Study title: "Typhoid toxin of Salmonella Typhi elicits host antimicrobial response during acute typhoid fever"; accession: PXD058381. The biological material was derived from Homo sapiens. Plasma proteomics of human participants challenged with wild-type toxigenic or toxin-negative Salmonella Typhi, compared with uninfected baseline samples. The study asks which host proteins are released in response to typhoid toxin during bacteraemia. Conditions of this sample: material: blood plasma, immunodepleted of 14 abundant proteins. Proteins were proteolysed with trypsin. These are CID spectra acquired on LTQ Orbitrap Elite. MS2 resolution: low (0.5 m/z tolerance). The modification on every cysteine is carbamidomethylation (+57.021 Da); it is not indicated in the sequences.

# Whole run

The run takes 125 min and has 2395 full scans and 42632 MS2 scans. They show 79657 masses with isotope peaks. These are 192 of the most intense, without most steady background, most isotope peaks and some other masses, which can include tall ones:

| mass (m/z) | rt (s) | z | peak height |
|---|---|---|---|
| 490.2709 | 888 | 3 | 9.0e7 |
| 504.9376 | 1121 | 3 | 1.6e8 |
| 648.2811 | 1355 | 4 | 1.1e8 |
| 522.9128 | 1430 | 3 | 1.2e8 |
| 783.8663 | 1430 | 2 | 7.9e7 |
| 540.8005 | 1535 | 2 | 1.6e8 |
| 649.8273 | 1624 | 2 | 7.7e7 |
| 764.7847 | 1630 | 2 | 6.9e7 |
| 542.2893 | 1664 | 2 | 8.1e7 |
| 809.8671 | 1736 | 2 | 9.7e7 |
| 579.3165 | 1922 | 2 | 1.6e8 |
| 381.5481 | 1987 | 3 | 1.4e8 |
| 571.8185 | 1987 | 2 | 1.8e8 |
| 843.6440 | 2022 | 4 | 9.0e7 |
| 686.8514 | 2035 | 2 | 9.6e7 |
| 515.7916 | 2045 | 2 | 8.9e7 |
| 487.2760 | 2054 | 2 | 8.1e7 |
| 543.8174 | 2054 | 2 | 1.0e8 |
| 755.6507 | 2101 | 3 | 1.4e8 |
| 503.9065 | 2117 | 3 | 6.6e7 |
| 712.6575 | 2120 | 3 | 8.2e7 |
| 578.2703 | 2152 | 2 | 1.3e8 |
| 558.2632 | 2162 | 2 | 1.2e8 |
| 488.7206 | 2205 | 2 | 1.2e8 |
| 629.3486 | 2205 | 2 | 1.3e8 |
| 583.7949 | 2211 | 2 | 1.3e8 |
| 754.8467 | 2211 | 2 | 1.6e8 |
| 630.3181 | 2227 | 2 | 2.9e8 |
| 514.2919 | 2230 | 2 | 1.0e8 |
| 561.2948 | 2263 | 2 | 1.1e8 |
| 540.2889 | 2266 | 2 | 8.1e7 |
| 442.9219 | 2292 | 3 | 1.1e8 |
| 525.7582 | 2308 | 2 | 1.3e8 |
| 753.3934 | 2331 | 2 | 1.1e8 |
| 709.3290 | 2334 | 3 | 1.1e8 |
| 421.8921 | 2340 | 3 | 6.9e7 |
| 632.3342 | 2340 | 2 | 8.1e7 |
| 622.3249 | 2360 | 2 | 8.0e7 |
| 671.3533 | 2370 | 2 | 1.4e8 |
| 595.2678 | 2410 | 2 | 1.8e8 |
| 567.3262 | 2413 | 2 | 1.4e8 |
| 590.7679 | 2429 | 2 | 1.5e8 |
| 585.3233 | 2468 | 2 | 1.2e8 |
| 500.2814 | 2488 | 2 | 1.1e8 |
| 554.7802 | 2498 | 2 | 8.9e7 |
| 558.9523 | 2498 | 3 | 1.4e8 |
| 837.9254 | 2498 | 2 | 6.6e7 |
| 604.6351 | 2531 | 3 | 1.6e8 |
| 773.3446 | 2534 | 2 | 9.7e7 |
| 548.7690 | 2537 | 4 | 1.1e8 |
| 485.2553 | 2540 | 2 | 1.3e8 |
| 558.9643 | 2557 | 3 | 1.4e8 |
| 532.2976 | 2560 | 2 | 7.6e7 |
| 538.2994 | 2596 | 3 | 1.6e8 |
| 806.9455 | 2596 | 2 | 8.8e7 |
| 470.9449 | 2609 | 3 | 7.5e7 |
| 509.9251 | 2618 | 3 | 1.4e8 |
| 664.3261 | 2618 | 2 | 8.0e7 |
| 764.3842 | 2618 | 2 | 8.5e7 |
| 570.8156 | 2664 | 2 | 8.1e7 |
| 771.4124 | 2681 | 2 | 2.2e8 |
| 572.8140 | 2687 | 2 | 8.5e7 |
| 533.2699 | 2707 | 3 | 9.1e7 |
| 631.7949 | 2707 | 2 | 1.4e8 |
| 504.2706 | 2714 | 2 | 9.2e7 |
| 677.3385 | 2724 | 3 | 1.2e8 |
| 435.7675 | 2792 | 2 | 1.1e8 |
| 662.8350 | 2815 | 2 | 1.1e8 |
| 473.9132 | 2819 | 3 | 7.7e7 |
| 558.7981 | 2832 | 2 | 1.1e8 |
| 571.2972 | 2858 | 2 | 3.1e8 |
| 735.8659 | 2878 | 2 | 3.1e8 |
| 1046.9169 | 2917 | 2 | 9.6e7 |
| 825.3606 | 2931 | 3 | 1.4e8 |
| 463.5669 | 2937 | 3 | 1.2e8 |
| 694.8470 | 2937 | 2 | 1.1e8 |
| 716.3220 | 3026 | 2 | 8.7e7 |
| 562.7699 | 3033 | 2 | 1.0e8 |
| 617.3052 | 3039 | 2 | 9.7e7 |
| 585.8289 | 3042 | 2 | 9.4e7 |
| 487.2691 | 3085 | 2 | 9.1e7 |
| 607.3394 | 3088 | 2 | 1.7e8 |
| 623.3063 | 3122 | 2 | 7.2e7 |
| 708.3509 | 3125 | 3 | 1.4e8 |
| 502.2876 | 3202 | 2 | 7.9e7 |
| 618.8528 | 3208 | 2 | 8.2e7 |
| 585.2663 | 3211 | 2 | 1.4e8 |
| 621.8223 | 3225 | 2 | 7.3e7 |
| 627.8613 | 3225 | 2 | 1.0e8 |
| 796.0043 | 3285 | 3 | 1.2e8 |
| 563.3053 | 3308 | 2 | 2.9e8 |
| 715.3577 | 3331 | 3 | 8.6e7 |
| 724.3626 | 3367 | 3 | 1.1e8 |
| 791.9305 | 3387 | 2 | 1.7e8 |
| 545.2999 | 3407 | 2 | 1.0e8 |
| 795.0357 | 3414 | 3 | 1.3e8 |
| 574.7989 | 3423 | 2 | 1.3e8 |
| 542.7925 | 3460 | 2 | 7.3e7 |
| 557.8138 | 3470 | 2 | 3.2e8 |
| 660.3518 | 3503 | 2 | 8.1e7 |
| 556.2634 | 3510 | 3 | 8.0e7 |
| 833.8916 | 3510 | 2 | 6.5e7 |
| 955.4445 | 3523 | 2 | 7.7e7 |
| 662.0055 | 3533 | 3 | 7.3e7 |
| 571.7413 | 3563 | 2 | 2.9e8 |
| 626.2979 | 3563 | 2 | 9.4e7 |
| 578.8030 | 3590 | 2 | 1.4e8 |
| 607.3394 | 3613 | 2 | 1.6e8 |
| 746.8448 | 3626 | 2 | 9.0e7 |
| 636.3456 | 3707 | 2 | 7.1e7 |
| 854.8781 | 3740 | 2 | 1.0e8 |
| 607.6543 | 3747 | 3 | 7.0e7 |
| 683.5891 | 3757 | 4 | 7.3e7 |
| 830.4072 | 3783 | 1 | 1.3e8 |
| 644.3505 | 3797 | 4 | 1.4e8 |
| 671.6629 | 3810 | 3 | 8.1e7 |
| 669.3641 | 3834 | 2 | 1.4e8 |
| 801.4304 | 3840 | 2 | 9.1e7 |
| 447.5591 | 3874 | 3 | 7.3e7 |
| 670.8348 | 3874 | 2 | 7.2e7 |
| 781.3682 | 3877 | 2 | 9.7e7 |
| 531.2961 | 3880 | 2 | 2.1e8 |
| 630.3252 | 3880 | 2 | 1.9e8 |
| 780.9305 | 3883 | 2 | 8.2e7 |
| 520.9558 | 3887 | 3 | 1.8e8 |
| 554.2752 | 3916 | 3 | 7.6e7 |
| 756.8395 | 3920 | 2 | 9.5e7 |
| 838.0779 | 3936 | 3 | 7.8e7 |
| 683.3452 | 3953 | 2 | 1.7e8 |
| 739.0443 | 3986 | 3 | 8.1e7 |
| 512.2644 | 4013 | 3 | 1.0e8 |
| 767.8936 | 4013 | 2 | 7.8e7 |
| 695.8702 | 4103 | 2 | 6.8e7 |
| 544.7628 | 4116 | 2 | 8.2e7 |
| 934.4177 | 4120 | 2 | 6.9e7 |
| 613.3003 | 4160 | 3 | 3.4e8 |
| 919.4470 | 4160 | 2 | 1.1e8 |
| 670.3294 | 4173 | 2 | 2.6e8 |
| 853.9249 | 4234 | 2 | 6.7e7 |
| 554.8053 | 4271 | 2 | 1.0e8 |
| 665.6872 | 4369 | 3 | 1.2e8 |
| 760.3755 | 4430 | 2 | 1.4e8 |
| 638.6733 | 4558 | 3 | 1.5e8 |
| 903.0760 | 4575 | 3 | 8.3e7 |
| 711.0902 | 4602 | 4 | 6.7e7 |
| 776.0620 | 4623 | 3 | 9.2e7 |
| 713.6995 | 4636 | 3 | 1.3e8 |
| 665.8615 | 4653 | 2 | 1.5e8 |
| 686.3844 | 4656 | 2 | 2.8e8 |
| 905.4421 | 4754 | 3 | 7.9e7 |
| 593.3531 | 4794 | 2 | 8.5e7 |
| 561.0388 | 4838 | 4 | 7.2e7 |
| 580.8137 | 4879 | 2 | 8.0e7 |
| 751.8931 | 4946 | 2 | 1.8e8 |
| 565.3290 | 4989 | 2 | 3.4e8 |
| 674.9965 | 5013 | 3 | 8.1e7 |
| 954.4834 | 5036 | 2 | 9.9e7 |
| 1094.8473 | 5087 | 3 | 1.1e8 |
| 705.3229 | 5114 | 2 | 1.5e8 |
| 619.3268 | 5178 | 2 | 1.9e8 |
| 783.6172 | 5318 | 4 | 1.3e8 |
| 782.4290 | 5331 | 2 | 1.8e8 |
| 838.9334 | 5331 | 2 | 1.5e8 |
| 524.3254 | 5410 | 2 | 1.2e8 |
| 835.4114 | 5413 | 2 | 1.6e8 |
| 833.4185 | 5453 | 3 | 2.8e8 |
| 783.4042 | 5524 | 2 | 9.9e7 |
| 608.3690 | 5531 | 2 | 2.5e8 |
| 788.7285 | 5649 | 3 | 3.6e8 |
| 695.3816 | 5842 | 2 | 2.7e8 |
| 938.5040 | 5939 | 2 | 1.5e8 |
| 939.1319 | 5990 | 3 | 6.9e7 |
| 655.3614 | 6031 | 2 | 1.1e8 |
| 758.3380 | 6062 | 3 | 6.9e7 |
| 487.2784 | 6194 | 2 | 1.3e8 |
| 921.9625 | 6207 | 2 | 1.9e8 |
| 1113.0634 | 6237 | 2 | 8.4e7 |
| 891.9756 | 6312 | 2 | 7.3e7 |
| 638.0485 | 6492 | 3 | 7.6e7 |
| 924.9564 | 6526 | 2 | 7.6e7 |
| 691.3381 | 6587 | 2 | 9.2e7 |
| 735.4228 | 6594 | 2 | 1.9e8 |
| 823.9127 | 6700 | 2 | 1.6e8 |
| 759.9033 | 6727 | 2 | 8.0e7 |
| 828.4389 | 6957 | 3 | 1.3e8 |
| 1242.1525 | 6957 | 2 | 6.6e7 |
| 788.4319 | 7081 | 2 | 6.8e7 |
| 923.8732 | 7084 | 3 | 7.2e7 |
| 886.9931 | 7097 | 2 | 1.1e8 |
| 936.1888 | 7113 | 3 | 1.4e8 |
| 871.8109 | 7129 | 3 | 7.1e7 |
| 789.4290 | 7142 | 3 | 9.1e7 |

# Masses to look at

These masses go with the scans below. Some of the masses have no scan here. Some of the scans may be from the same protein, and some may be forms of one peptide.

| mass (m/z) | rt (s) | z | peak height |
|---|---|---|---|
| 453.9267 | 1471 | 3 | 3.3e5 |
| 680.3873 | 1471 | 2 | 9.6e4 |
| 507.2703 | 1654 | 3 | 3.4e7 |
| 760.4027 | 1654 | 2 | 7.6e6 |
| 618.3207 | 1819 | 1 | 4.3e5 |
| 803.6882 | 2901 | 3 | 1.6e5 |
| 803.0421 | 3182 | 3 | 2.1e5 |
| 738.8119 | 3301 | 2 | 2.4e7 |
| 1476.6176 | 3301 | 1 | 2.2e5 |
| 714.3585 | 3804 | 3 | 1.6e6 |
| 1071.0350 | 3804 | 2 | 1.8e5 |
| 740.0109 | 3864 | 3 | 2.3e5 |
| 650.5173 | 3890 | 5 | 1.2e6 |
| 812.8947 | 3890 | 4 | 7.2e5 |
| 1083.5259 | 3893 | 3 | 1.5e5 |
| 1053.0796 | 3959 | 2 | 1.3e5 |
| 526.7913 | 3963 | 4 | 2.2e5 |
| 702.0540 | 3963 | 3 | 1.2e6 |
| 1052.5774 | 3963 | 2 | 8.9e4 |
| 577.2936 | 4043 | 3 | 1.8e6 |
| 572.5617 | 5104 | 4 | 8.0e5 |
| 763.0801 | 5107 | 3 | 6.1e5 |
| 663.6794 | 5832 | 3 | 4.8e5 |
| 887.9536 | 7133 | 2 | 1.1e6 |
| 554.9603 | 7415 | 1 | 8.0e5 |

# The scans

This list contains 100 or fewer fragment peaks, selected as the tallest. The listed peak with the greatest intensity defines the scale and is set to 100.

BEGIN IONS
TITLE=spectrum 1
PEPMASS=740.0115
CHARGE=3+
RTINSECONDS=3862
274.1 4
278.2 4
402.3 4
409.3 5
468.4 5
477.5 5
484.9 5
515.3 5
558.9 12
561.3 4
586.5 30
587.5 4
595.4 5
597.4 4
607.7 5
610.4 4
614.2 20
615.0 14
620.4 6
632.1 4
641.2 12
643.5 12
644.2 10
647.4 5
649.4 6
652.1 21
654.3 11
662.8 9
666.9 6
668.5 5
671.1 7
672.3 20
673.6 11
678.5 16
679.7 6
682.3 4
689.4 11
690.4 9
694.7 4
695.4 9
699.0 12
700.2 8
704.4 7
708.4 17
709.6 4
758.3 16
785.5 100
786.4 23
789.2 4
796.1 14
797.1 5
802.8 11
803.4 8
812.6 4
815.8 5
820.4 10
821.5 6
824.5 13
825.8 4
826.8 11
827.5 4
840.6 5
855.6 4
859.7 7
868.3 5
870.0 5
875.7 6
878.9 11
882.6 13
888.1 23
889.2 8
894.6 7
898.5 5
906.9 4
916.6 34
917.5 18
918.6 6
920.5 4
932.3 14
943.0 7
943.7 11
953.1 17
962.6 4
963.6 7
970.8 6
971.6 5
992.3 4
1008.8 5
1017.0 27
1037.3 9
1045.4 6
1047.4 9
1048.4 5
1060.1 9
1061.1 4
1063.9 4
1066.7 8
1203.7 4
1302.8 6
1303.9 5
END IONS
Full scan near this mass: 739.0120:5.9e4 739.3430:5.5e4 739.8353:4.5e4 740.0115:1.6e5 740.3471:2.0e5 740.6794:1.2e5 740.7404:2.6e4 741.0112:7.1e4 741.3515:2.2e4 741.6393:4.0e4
Annotation: {"278.2": "y2", "641.2": "y5", "785.5": "y7", "916.6": "y8", "1047.4": "y9", "682.3": "y12^2", "802.8": "y14^2", "888.1": "y16^2", "1060.1": "y19^2", "614.2": "b6", "855.6": "b8", "652.1": "b12^2", "708.4": "b13-H2O^2", "786.4": "y7 M+1", "917.5": "y8 M+1", "1048.4": "y9 M+1"}
Rank 1: VSQEGLKLSNDMMGSYAEMK - confident, 99%

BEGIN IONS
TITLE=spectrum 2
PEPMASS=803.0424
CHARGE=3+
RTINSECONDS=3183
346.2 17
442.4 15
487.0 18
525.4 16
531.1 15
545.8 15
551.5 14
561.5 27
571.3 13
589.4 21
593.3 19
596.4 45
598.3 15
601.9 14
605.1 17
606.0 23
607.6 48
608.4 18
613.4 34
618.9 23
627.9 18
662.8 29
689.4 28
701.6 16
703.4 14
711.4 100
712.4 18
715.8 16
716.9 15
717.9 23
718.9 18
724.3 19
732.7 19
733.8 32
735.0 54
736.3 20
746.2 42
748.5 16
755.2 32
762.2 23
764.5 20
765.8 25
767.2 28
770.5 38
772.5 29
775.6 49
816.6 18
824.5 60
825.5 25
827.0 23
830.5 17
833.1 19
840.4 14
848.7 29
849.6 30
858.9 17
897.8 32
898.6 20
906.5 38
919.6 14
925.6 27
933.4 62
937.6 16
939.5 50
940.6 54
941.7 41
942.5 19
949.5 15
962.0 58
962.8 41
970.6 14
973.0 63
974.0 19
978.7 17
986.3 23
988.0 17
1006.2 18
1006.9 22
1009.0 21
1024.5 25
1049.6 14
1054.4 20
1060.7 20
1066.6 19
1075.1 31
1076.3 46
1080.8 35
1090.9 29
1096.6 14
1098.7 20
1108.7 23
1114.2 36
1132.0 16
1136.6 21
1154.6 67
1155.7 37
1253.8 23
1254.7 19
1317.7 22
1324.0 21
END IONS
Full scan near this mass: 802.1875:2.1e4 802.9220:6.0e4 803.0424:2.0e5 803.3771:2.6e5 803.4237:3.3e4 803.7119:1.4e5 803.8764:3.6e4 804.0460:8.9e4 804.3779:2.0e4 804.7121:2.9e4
Annotation: {"525.4": "y4", "596.4": "y5", "711.4": "y6", "824.5": "y7", "939.5": "y8", "1154.6": "y10", "1317.7": "y11", "545.8": "b9^2", "735.0": "b12^2", "906.5": "b15^2", "1080.8": "b18^2", "1049.6": "y9-H2O", "830.5": "b7-NH3", "712.4": "y6 M+1", "825.5": "y7 M+1", "1155.7": "y10 M+1"}
Rank 1: LKTQFN[+0.9840]NNEYSQDLDAYNTK - unlikely, 30%; alternatively LKTQFNNN[+0.9840]EYSQDLDAYNTK - unlikely, 25%; alternatively LKTQFNN[+0.9840]NEYSQDLDAYNTK - unlikely, 25%; alternatively LKTQ[+0.9840]FNNNEYSQDLDAYNTK - unlikely, 15%
Same sequence; the site is what is uncertain.

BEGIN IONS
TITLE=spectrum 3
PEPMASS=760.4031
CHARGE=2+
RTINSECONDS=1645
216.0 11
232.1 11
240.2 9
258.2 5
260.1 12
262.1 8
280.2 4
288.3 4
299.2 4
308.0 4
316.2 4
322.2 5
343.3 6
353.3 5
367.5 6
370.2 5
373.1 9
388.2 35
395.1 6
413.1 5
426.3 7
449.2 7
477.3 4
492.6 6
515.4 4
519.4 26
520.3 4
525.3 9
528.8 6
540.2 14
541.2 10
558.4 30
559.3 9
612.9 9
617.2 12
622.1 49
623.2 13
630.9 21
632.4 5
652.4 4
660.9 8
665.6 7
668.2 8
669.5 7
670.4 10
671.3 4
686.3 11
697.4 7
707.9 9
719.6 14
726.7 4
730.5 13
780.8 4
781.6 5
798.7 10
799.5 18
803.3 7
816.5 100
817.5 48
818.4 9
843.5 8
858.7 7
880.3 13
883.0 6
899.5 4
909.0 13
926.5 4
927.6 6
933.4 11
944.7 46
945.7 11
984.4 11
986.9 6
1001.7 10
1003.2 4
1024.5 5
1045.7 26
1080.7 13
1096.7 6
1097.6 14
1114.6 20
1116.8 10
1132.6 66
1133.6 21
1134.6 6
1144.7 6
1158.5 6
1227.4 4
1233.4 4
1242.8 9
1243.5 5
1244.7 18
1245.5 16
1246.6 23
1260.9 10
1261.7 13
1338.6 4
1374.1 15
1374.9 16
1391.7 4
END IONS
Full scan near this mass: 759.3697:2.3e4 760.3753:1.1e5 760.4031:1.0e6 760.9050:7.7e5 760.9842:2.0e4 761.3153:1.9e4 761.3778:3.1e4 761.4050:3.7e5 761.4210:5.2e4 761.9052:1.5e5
Annotation: {"519.4": "y4", "632.4": "y5", "719.6": "y6", "816.5": "y7", "944.7": "y8", "1045.7": "y9", "1260.9": "y11", "630.9": "y11^2", "260.1": "b2", "1001.7": "b9", "258.2": "y2-NH3", "799.5": "y7-NH3", "926.5": "y8-H2O", "927.6": "y8-NH3", "1242.8": "y11-H2O", "622.1": "y11-H2O^2", "558.4": "b5-H2O", "686.3": "b6-H2O", "984.4": "b9-NH3", "232.1": "a2", "388.2": "b3 or y3", "1114.6": "b10-H2O or y10-H2O", "1132.6": "y10 or b10", "520.3": "y4 M+1", "817.5": "y7 M+1", "945.7": "y8 M+1"}
Rank 1: CVQSTKPSLMIQK - confident, 99%

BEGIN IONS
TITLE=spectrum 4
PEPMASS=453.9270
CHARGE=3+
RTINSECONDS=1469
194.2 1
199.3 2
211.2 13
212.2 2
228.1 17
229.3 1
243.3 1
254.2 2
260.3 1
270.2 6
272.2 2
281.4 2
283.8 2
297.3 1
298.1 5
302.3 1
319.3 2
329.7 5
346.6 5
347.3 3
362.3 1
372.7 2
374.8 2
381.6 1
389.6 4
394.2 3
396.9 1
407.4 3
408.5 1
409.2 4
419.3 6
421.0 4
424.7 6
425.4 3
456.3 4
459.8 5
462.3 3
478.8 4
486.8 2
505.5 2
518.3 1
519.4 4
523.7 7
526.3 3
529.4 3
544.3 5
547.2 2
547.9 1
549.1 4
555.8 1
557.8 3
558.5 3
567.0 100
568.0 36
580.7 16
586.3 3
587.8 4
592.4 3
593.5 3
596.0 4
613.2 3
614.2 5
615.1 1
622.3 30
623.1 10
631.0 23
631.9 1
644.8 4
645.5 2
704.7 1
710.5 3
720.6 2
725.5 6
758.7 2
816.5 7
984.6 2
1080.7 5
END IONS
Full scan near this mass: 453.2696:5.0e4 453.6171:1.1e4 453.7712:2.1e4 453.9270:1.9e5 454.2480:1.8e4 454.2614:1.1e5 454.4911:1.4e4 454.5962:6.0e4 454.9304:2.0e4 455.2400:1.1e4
Relative to scan 3, this peptide measures about 160.03 Da lighter. Shared peaks include that scan's y4, y7 and y11^2.
Annotation: {"519.4": "y4", "816.5": "y7", "567.0": "y10^2", "631.0": "y11^2", "228.1": "b2", "544.3": "b5", "486.8": "b9^2", "211.2": "b2-NH3", "298.1": "b3-NH3", "526.3": "b5-H2O", "622.3": "y11-H2O^2 or y11-NH3^2"}
Rank 1: VQSTKPSLMIQK - confident, 99%

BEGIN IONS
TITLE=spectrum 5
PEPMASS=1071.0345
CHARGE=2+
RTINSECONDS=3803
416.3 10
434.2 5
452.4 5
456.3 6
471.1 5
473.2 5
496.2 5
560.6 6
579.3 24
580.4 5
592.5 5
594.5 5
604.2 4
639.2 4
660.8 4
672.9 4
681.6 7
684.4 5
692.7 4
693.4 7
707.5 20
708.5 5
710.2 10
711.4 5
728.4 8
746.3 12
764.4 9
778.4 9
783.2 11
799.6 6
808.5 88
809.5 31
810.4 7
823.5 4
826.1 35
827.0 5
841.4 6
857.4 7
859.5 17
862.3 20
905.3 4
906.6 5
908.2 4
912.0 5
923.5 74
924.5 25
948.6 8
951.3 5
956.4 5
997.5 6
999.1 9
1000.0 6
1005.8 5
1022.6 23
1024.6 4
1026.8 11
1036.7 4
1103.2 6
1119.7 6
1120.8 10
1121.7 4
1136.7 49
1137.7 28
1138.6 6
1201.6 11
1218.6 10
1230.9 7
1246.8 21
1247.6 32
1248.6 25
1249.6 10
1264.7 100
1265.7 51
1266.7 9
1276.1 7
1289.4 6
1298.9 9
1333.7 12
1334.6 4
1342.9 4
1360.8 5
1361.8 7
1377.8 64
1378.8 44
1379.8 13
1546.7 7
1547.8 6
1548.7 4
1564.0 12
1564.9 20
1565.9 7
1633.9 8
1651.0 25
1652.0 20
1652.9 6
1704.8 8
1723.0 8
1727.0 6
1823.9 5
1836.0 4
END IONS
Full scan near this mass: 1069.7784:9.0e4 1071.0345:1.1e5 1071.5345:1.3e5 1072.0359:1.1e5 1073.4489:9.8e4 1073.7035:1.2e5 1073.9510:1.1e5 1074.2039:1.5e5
Annotation: {"416.3": "y3", "579.3": "y4", "707.5": "y5", "808.5": "y6", "923.5": "y7", "1022.6": "y8", "1136.7": "y9", "1264.7": "y10", "1377.8": "y11", "1564.0": "y12", "1651.0": "y13", "826.1": "y13^2", "912.0": "y15^2", "999.1": "y17^2", "764.4": "b8", "1218.6": "b12", "1333.7": "b13", "906.6": "y7-NH3", "1246.8": "y10-H2O", "1247.6": "y10-NH3", "1360.8": "y11-NH3", "1633.9": "y13-NH3", "1704.8": "y14-NH3", "473.2": "b6-H2O", "746.3": "b8-H2O", "859.5": "b9-H2O", "1201.6": "b12-NH3", "1836.0": "b17-H2O", "580.4": "y4 M+1", "708.5": "y5 M+1", "809.5": "y6 M+1", "924.5": "y7 M+1", "1137.7": "y9 M+1", "1248.6": "y10-NH3 M+1", "1265.7": "y10 M+1", "1334.6": "b13 M+1", "1378.8": "y11 M+1", "1652.0": "y13 M+1"}
Rank 1: SGSSTASWIQNVDTKYQIR - confident, 99%

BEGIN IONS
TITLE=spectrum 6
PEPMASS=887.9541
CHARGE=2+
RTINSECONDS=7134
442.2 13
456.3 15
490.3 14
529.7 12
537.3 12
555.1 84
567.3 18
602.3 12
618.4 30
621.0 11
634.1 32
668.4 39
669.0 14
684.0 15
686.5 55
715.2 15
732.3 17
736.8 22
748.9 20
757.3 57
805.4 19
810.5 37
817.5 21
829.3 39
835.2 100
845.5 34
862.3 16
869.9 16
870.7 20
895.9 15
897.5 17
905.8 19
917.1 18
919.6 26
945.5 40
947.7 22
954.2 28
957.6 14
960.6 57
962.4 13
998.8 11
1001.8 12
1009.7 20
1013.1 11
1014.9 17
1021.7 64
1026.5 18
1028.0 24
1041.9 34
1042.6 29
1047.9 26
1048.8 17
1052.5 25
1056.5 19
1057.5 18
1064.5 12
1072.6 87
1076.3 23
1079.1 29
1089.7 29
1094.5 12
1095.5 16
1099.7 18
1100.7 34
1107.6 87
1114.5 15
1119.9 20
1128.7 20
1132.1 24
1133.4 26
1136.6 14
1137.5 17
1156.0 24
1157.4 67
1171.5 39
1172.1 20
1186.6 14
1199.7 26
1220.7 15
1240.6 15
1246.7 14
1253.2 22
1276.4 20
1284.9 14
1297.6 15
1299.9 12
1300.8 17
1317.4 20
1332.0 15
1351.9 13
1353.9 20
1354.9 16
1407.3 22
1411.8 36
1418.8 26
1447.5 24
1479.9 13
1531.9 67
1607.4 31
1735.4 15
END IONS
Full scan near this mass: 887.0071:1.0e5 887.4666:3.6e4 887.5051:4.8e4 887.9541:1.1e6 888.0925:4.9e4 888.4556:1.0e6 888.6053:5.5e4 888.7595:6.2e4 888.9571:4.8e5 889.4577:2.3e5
Annotation: {"845.5": "y7", "960.6": "y8", "1107.6": "y9", "1220.7": "y10", "817.5": "y14^2", "442.2": "b4", "668.4": "b6", "1418.8": "b12", "1531.9": "b13", "537.3": "b5-H2O"}
Rank 1: [+27.9949]-IEGNLIFDPNNYLPK - probable, 90%

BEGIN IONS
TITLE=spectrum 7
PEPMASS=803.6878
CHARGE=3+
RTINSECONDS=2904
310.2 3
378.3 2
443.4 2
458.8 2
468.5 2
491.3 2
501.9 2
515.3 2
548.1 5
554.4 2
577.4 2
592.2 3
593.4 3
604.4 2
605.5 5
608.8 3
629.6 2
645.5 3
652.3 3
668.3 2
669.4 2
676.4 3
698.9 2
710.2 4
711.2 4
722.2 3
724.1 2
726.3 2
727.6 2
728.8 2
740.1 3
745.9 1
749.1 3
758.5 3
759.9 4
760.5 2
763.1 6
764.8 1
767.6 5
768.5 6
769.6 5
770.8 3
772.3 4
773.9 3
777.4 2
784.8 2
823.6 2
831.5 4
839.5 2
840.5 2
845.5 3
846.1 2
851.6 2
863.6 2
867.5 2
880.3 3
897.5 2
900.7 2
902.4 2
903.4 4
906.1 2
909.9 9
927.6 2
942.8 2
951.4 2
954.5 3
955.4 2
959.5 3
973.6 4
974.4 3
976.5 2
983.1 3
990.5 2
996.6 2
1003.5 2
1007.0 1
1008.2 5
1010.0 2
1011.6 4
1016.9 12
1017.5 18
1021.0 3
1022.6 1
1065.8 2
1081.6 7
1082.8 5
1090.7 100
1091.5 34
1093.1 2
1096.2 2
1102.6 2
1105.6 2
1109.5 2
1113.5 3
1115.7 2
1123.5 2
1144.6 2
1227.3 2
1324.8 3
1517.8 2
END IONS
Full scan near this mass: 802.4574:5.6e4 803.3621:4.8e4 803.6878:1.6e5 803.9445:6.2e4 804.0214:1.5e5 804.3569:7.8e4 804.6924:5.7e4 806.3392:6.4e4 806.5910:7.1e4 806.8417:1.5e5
Annotation: {"491.3": "y4", "768.5": "y6", "839.5": "y7", "954.5": "y8", "845.5": "y14^2", "902.4": "y15^2", "959.5": "y16^2", "1016.9": "y17^2", "1090.7": "y18^2", "840.5": "y7 M+1", "955.4": "y8 M+1"}
Rank 1: TQFN[+0.9840]NNEYSQDLDAYNTKDK - possible, 60%; alternatively TQFNN[+0.9840]NEYSQDLDAYNTKDK - unlikely, 20%; alternatively TQFNNN[+0.9840]EYSQDLDAYNTKDK - unlikely, 10%; alternatively TQFNNNEYSQDLDAYN[+0.9840]TKDK - unlikely, 5%
Same sequence; the site is what is uncertain.

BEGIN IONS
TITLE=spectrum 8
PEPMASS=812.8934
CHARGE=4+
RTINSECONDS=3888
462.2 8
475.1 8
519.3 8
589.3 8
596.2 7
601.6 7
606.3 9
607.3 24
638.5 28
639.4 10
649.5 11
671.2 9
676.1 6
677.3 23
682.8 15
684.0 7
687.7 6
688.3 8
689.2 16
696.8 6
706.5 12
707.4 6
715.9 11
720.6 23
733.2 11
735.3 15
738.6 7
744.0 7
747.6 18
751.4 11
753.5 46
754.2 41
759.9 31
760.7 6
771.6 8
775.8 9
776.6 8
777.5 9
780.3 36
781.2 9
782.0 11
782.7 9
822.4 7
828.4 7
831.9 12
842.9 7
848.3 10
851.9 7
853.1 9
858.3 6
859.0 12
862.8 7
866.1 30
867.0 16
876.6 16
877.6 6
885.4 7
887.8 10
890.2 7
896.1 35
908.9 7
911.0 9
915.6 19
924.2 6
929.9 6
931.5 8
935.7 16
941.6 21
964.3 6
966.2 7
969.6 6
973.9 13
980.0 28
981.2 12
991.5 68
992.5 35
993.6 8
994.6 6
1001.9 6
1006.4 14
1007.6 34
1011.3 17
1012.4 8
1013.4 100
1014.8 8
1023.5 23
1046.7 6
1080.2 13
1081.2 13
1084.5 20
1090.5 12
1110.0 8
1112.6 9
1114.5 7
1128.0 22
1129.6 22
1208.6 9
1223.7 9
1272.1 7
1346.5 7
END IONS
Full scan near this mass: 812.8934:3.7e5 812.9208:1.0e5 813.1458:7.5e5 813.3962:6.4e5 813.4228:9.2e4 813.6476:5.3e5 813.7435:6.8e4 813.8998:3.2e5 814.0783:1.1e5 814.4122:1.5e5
Annotation: {"462.2": "y4", "706.5": "y6", "876.6": "y8", "991.5": "y9", "1090.5": "y10", "866.1": "y15^2", "896.1": "y23^3", "931.5": "b8", "759.9": "b13^2", "1080.2": "b18^2", "1129.6": "b19^2", "753.5": "b19^3", "1272.1": "b22^2", "688.3": "y6-H2O", "638.5": "b11^2 or b16^3", "707.4": "y6 M+1", "877.6": "y8 M+1", "992.5": "y9 M+1"}
Rank 1: VLVDHFGYTKDDKHEQDMVN[+0.9840]GIMLSVEK - confident, 98%

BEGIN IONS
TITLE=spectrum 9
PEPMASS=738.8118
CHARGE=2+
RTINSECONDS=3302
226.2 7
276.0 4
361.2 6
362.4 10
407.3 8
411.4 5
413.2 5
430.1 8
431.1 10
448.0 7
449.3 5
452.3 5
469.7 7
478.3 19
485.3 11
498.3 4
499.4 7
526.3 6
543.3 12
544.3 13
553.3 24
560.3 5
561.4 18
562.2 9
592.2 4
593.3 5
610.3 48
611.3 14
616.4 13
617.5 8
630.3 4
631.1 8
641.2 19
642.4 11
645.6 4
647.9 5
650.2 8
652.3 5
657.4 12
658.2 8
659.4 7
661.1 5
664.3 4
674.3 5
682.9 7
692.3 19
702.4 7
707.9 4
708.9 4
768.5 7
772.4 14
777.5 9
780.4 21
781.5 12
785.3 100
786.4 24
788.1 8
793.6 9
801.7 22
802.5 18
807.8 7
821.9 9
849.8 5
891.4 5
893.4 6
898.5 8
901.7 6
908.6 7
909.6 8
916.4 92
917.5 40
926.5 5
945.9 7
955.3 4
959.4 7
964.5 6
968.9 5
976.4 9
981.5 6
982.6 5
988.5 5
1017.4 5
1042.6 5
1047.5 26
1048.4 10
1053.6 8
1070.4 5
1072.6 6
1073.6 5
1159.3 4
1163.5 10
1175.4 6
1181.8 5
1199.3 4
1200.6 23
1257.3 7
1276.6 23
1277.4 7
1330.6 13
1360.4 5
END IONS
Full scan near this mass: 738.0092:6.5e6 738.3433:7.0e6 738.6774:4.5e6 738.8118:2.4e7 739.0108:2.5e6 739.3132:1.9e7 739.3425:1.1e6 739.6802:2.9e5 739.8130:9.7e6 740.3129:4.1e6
Relative to scan 1, the neutral mass is about 741.40 Da lighter. Shared peaks include that scan's y5, y7, y8 and y9.
Annotation: {"407.3": "y3", "478.3": "y4", "641.2": "y5", "785.3": "y7", "916.4": "y8", "1047.5": "y9", "1276.6": "y11", "430.1": "b4", "692.3": "b6", "1070.4": "b10", "1330.6": "b12", "898.5": "y8-H2O", "413.2": "b4-NH3", "543.3": "b5-H2O", "544.3": "b5-NH3", "674.3": "b6-H2O", "981.5": "b9-H2O", "664.3": "a6", "786.4": "y7 M+1", "917.5": "y8 M+1", "1048.4": "y9 M+1", "1277.4": "y11 M+1"}
Rank 1: LSNDMMGSYAEMK - confident, 99%

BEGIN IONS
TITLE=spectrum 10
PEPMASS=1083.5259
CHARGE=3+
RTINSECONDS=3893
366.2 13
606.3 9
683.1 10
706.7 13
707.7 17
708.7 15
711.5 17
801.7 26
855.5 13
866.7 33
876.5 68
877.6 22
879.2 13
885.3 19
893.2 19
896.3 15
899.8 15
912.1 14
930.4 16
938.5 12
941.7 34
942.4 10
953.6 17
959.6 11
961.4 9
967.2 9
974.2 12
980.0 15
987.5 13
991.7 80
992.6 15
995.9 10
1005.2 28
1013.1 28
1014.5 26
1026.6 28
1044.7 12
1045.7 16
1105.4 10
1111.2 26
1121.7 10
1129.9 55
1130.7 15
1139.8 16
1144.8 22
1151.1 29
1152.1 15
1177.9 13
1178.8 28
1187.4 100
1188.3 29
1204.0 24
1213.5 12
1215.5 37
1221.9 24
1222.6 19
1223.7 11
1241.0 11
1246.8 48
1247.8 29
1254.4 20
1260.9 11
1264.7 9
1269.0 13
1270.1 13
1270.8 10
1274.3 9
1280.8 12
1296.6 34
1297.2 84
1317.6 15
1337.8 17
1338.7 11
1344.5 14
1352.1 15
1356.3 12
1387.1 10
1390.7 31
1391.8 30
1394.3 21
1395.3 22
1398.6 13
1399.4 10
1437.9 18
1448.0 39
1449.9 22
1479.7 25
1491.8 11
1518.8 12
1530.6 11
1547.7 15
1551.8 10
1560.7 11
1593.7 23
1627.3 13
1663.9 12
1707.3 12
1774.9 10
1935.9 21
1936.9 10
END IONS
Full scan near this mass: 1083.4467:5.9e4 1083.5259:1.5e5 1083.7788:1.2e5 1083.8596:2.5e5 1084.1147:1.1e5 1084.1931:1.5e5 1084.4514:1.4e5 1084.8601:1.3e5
The same neutral mass as scan 8, in a different charge state and at about the same time. Recurring here: that scan's b19^2, y8 and y9.
Annotation: {"876.5": "y8", "991.7": "y9", "1221.9": "y11", "1593.7": "y14", "987.5": "y17^2", "1241.0": "y21^2", "941.7": "y24^3", "980.0": "y25^3", "1013.1": "y26^3", "711.5": "b6", "1390.7": "b12", "893.2": "b15^2", "1129.9": "b19^2", "1187.4": "b20^2", "1215.5": "b21^2", "1337.8": "b23^2", "1394.3": "b24^2", "1437.9": "b25^2", "1551.8": "b27^2", "1014.5": "b17^2 or b9-H2O", "1518.8": "b13 or y26^2", "877.6": "y8 M+1", "992.6": "y9 M+1", "1391.8": "b12 M+1"}
Rank 1: VLVDHFGYTKDDKHEQDMVN[+0.9840]GIMLSVEK - confident, 98%

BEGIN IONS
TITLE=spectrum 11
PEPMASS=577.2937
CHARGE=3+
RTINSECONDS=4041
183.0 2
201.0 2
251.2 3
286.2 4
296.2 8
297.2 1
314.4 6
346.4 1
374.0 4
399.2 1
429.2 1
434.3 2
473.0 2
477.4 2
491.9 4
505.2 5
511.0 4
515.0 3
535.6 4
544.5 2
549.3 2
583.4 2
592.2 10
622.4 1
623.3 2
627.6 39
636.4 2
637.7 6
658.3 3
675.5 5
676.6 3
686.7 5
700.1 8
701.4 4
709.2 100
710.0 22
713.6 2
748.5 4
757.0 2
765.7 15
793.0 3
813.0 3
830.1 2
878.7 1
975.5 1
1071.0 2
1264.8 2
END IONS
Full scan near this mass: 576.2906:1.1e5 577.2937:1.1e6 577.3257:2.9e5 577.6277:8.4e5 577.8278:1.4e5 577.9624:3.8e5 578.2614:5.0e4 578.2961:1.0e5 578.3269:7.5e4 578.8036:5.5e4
Annotation: {"675.5": "y5", "491.9": "y8^2", "535.6": "y9^2", "592.2": "y10^2", "627.6": "y11^2", "709.2": "y12^2", "765.7": "y13^2", "511.0": "y13^3", "201.0": "b2", "314.4": "b3", "477.4": "b4", "748.5": "b7", "658.3": "y5-NH3", "700.1": "y12-H2O^2", "296.2": "b3-H2O", "286.2": "a3"}
Rank 1: [+27.9949]-ATLYALSHAVNNYHK - likely, 75%; alternatively AT[+27.9949]LYALSHAVNNYHK - unlikely, 15%
Same sequence; the site is what is uncertain.

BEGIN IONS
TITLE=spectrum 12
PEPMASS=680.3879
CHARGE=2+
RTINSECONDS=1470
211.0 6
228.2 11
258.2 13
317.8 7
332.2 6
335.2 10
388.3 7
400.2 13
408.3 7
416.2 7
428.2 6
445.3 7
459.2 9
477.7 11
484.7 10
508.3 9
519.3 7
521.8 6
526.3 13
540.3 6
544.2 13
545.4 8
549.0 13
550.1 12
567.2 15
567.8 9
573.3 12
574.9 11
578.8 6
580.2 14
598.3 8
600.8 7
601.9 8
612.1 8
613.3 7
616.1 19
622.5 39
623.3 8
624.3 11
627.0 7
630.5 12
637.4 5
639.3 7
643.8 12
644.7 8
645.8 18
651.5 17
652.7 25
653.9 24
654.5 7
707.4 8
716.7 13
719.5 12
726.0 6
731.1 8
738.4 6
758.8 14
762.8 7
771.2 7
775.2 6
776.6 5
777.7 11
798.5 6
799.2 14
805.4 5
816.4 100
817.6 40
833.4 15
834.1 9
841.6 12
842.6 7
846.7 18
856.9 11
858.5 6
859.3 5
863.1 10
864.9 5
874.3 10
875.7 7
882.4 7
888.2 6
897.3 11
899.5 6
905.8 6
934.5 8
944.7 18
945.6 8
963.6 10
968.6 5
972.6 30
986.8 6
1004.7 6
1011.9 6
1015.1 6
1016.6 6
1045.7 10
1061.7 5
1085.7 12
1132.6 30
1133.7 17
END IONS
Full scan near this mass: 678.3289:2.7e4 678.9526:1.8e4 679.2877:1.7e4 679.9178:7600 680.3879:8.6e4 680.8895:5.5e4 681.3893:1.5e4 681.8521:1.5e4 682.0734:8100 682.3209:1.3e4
Same neutral mass as scan 4, in a different charge state and at about the same time. Shared peaks include scan 4's b2, b5, y4 and y7.
Annotation: {"519.3": "y4", "719.5": "y6", "816.4": "y7", "944.7": "y8", "1045.7": "y9", "1132.6": "y10", "228.2": "b2", "416.2": "b4", "544.2": "b5", "841.6": "b8", "972.6": "b9", "1085.7": "b10", "258.2": "y2-NH3", "798.5": "y7-H2O", "211.0": "b2-NH3", "526.3": "b5-H2O", "817.6": "y7 M+1", "842.6": "b8 M+1", "945.6": "y8 M+1", "1133.7": "y10 M+1"}
Rank 1: VQSTKPSLMIQK - confident, 99%

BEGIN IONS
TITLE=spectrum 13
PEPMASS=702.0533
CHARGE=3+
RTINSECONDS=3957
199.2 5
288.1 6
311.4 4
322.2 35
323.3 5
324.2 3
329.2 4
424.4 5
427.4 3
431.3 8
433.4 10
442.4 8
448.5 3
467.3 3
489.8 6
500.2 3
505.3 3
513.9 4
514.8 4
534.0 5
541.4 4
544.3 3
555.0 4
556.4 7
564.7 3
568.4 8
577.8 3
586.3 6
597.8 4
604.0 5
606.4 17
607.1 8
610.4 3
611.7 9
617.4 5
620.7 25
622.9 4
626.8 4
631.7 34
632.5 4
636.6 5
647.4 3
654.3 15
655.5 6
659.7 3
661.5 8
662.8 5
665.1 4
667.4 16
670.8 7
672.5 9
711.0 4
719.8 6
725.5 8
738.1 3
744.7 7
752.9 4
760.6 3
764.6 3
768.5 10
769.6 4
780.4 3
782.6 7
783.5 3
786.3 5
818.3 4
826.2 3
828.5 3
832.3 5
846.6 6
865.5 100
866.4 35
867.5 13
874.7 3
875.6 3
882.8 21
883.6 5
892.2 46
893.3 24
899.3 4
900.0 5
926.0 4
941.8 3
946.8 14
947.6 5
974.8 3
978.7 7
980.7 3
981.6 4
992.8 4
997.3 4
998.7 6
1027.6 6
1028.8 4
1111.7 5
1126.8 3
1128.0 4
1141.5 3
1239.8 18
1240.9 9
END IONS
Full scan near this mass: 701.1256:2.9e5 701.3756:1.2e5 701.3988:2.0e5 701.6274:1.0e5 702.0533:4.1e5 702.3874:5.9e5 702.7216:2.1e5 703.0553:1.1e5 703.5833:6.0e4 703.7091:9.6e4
Annotation: {"322.2": "y2", "568.4": "y4", "667.4": "y5", "768.5": "y6", "865.5": "y7", "433.4": "y7^2", "882.8": "y15^2", "946.8": "y16^2", "631.7": "y16^3", "541.4": "b5", "998.7": "b9", "1126.8": "b10", "1239.8": "b11", "620.7": "b11^2", "892.2": "b16^2", "764.6": "b7-H2O", "980.7": "b9-H2O", "611.7": "b11-H2O^2", "442.4": "a4", "769.6": "y6 M+1", "866.4": "y7 M+1", "1240.9": "b11 M+1"}
Rank 1: LVKEALKESQLPTVMDFR - confident, 99%

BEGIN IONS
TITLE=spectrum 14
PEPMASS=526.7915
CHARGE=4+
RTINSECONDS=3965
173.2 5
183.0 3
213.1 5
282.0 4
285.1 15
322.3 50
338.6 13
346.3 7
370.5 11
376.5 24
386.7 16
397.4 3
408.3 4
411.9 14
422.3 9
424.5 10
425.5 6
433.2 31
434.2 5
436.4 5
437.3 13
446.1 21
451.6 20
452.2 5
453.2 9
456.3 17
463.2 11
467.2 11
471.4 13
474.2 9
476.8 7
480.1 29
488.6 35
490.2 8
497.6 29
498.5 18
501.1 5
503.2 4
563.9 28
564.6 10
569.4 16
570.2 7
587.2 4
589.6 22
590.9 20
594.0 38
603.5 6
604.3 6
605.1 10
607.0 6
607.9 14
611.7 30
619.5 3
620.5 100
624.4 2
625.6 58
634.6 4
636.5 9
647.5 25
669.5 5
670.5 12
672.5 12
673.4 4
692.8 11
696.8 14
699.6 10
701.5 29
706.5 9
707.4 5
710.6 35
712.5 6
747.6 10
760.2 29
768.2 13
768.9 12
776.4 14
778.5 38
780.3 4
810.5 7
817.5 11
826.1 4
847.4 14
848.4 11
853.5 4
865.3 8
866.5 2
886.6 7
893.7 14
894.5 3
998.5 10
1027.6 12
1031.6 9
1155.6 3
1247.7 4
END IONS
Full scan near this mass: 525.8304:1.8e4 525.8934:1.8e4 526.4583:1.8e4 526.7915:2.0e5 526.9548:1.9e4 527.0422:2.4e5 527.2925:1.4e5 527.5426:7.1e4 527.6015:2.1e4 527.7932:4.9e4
Same neutral mass as scan 13, in a different charge state and at about the same time. Shared peaks include that scan's b9, b11^2, y2, y6, y7 and y7^2.
Annotation: {"322.3": "y2", "437.3": "y3", "768.2": "y6", "865.3": "y7", "433.2": "y7^2", "213.1": "b2", "456.3": "b8^2", "998.5": "b9", "563.9": "b10^2", "376.5": "b10^3", "620.5": "b11^2", "768.9": "b14^2", "847.4": "y7-H2O", "452.2": "b4-H2O", "710.6": "b13-H2O^2", "866.5": "y7 M+1"}
Rank 1: LVKEALKESQLPTVMDFR - confident, 99%

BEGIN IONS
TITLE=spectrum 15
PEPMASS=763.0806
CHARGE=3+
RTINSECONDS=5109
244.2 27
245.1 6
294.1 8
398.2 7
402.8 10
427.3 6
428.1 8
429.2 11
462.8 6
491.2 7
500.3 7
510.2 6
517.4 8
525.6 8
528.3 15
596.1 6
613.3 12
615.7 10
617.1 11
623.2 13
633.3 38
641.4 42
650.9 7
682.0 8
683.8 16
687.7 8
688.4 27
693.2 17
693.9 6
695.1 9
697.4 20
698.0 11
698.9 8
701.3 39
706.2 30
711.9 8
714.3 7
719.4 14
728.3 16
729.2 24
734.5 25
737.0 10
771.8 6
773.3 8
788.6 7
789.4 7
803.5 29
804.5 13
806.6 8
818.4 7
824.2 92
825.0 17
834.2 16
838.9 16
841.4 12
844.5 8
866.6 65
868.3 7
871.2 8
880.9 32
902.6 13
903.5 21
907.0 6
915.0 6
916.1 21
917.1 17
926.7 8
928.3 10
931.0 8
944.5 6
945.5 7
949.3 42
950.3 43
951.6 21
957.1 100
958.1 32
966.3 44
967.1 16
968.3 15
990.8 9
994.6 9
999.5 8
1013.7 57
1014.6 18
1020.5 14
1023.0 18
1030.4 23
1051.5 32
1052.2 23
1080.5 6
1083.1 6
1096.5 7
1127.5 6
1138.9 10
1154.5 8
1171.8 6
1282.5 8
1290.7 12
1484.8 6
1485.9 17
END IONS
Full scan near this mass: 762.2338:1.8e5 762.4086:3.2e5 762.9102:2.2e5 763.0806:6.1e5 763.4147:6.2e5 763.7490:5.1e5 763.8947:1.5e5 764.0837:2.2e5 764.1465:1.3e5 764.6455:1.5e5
Annotation: {"803.5": "y7", "902.6": "y8", "517.4": "y13^3", "824.2": "y14^2", "880.9": "y15^2", "949.3": "y16^2", "633.3": "y16^3", "1051.5": "y18^2", "701.3": "y18^3", "528.3": "b5", "641.4": "b6", "491.2": "b9^2", "693.2": "b12^2", "1484.8": "b13", "966.3": "b17^2", "510.2": "b5-H2O", "957.1": "b17-H2O^2", "500.3": "a5", "244.2": "y2 or b3", "682.0": "y17^3 or b18^3", "1013.7": "b18-H2O^2 or y17-H2O^2", "1023.0": "b18^2 or y17^2", "804.5": "y7 M+1"}
Rank 1: SVGFHLPSREFQVPTFTIPK - confident, 99%

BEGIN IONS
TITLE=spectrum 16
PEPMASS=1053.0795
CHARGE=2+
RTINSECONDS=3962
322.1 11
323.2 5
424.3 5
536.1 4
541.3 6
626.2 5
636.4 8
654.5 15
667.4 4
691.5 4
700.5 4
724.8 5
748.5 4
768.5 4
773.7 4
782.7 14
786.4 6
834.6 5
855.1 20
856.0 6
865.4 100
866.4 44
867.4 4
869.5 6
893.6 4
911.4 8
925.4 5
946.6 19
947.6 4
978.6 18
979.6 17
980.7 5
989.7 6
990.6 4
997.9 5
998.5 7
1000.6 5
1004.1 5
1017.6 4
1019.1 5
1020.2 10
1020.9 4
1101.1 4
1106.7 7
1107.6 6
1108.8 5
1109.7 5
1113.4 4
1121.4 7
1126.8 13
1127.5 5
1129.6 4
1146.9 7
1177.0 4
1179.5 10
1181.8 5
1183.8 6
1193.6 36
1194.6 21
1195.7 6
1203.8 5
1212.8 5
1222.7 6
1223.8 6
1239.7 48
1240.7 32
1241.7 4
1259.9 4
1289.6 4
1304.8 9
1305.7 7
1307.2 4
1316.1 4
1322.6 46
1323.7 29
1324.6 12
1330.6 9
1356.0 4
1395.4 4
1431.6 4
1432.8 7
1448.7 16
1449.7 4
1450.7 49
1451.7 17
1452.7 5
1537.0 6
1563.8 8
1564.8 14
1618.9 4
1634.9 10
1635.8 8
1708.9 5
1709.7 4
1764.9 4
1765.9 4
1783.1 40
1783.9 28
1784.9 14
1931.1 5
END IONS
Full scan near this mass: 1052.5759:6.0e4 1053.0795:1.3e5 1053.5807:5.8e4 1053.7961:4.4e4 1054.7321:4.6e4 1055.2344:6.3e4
Annotation: {"322.1": "y2", "667.4": "y5", "768.5": "y6", "865.4": "y7", "978.6": "y8", "1106.7": "y9", "1193.6": "y10", "1322.6": "y11", "1450.7": "y12", "1563.8": "y13", "1634.9": "y14", "946.6": "y16^2", "541.3": "b5", "654.5": "b6", "911.4": "b8", "998.5": "b9", "1126.8": "b10", "1239.7": "b11", "1537.0": "b14", "1783.1": "b16", "1304.8": "y11-H2O", "1432.8": "y12-H2O", "636.4": "b6-H2O", "893.6": "b8-H2O", "1109.7": "b10-NH3", "1222.7": "b11-NH3", "1764.9": "b16-H2O", "782.7": "b7 or y13^2", "866.4": "y7 M+1", "1194.6": "y10 M+1", "1240.7": "b11 M+1", "1323.7": "y11 M+1", "1451.7": "y12 M+1", "1635.8": "y14 M+1", "1783.9": "b16 M+1"}
Rank 1: LVKEALKESQLPTVMDFR at M+1 - confident, 99%

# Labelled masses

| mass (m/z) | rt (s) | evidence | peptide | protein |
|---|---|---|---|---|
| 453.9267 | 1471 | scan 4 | VQSTKPSLMIQK | APOB |
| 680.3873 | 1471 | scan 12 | VQSTKPSLMIQK | APOB |
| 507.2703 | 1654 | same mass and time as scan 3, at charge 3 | CVQSTKPSLMIQK | APOB |
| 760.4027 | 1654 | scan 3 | CVQSTKPSLMIQK | APOB |
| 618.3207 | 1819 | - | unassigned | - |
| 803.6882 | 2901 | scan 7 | TQFN[+0.9840]NNEYSQDLDAYNTKDK (site uncertain) | APOB |
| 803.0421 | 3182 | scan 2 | LKTQFN[+0.9840]NNEYSQDLDAYNTK (site uncertain) | APOB |
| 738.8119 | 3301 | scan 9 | LSNDMMGSYAEMK | APOB |
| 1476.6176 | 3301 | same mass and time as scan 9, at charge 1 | LSNDMMGSYAEMK | APOB |
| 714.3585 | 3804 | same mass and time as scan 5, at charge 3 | SGSSTASWIQNVDTKYQIR | APOB |
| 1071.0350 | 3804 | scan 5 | SGSSTASWIQNVDTKYQIR | APOB |
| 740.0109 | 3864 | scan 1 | VSQEGLKLSNDMMGSYAEMK | APOB |
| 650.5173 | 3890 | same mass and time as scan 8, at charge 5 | VLVDHFGYTKDDKHEQDMVN[+0.9840]GIMLSVEK | APOB |
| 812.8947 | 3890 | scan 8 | VLVDHFGYTKDDKHEQDMVN[+0.9840]GIMLSVEK | APOB |
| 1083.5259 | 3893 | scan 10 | VLVDHFGYTKDDKHEQDMVN[+0.9840]GIMLSVEK | APOB |
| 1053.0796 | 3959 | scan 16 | LVKEALKESQLPTVMDFR at M+1 | APOB |
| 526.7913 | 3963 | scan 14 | LVKEALKESQLPTVMDFR | APOB |
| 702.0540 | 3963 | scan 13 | LVKEALKESQLPTVMDFR | APOB |
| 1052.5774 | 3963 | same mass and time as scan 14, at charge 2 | LVKEALKESQLPTVMDFR | APOB |
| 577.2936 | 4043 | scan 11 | [+27.9949]-ATLYALSHAVNNYHK (site uncertain) | APOB |
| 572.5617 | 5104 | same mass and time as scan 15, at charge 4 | SVGFHLPSREFQVPTFTIPK | APOB |
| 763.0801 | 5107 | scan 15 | SVGFHLPSREFQVPTFTIPK | APOB |
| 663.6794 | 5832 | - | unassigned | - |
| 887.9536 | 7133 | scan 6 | [+27.9949]-IEGNLIFDPNNYLPK | APOB |
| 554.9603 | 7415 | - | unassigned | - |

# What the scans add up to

- Scans 1, 2, 3, 4, 5, 6, 7, 8, 9, 10, 11, 12, 13, 14, 15 and 16: 12 peptides of Apolipoprotein B-100 (APOB, P04114). These scans cover residues 440-454, 513-525, 614-631, 655-669, 733-760, 1325-1344, 1731-1750, 1983-2004 and 2241-2259 of its 4563 residues.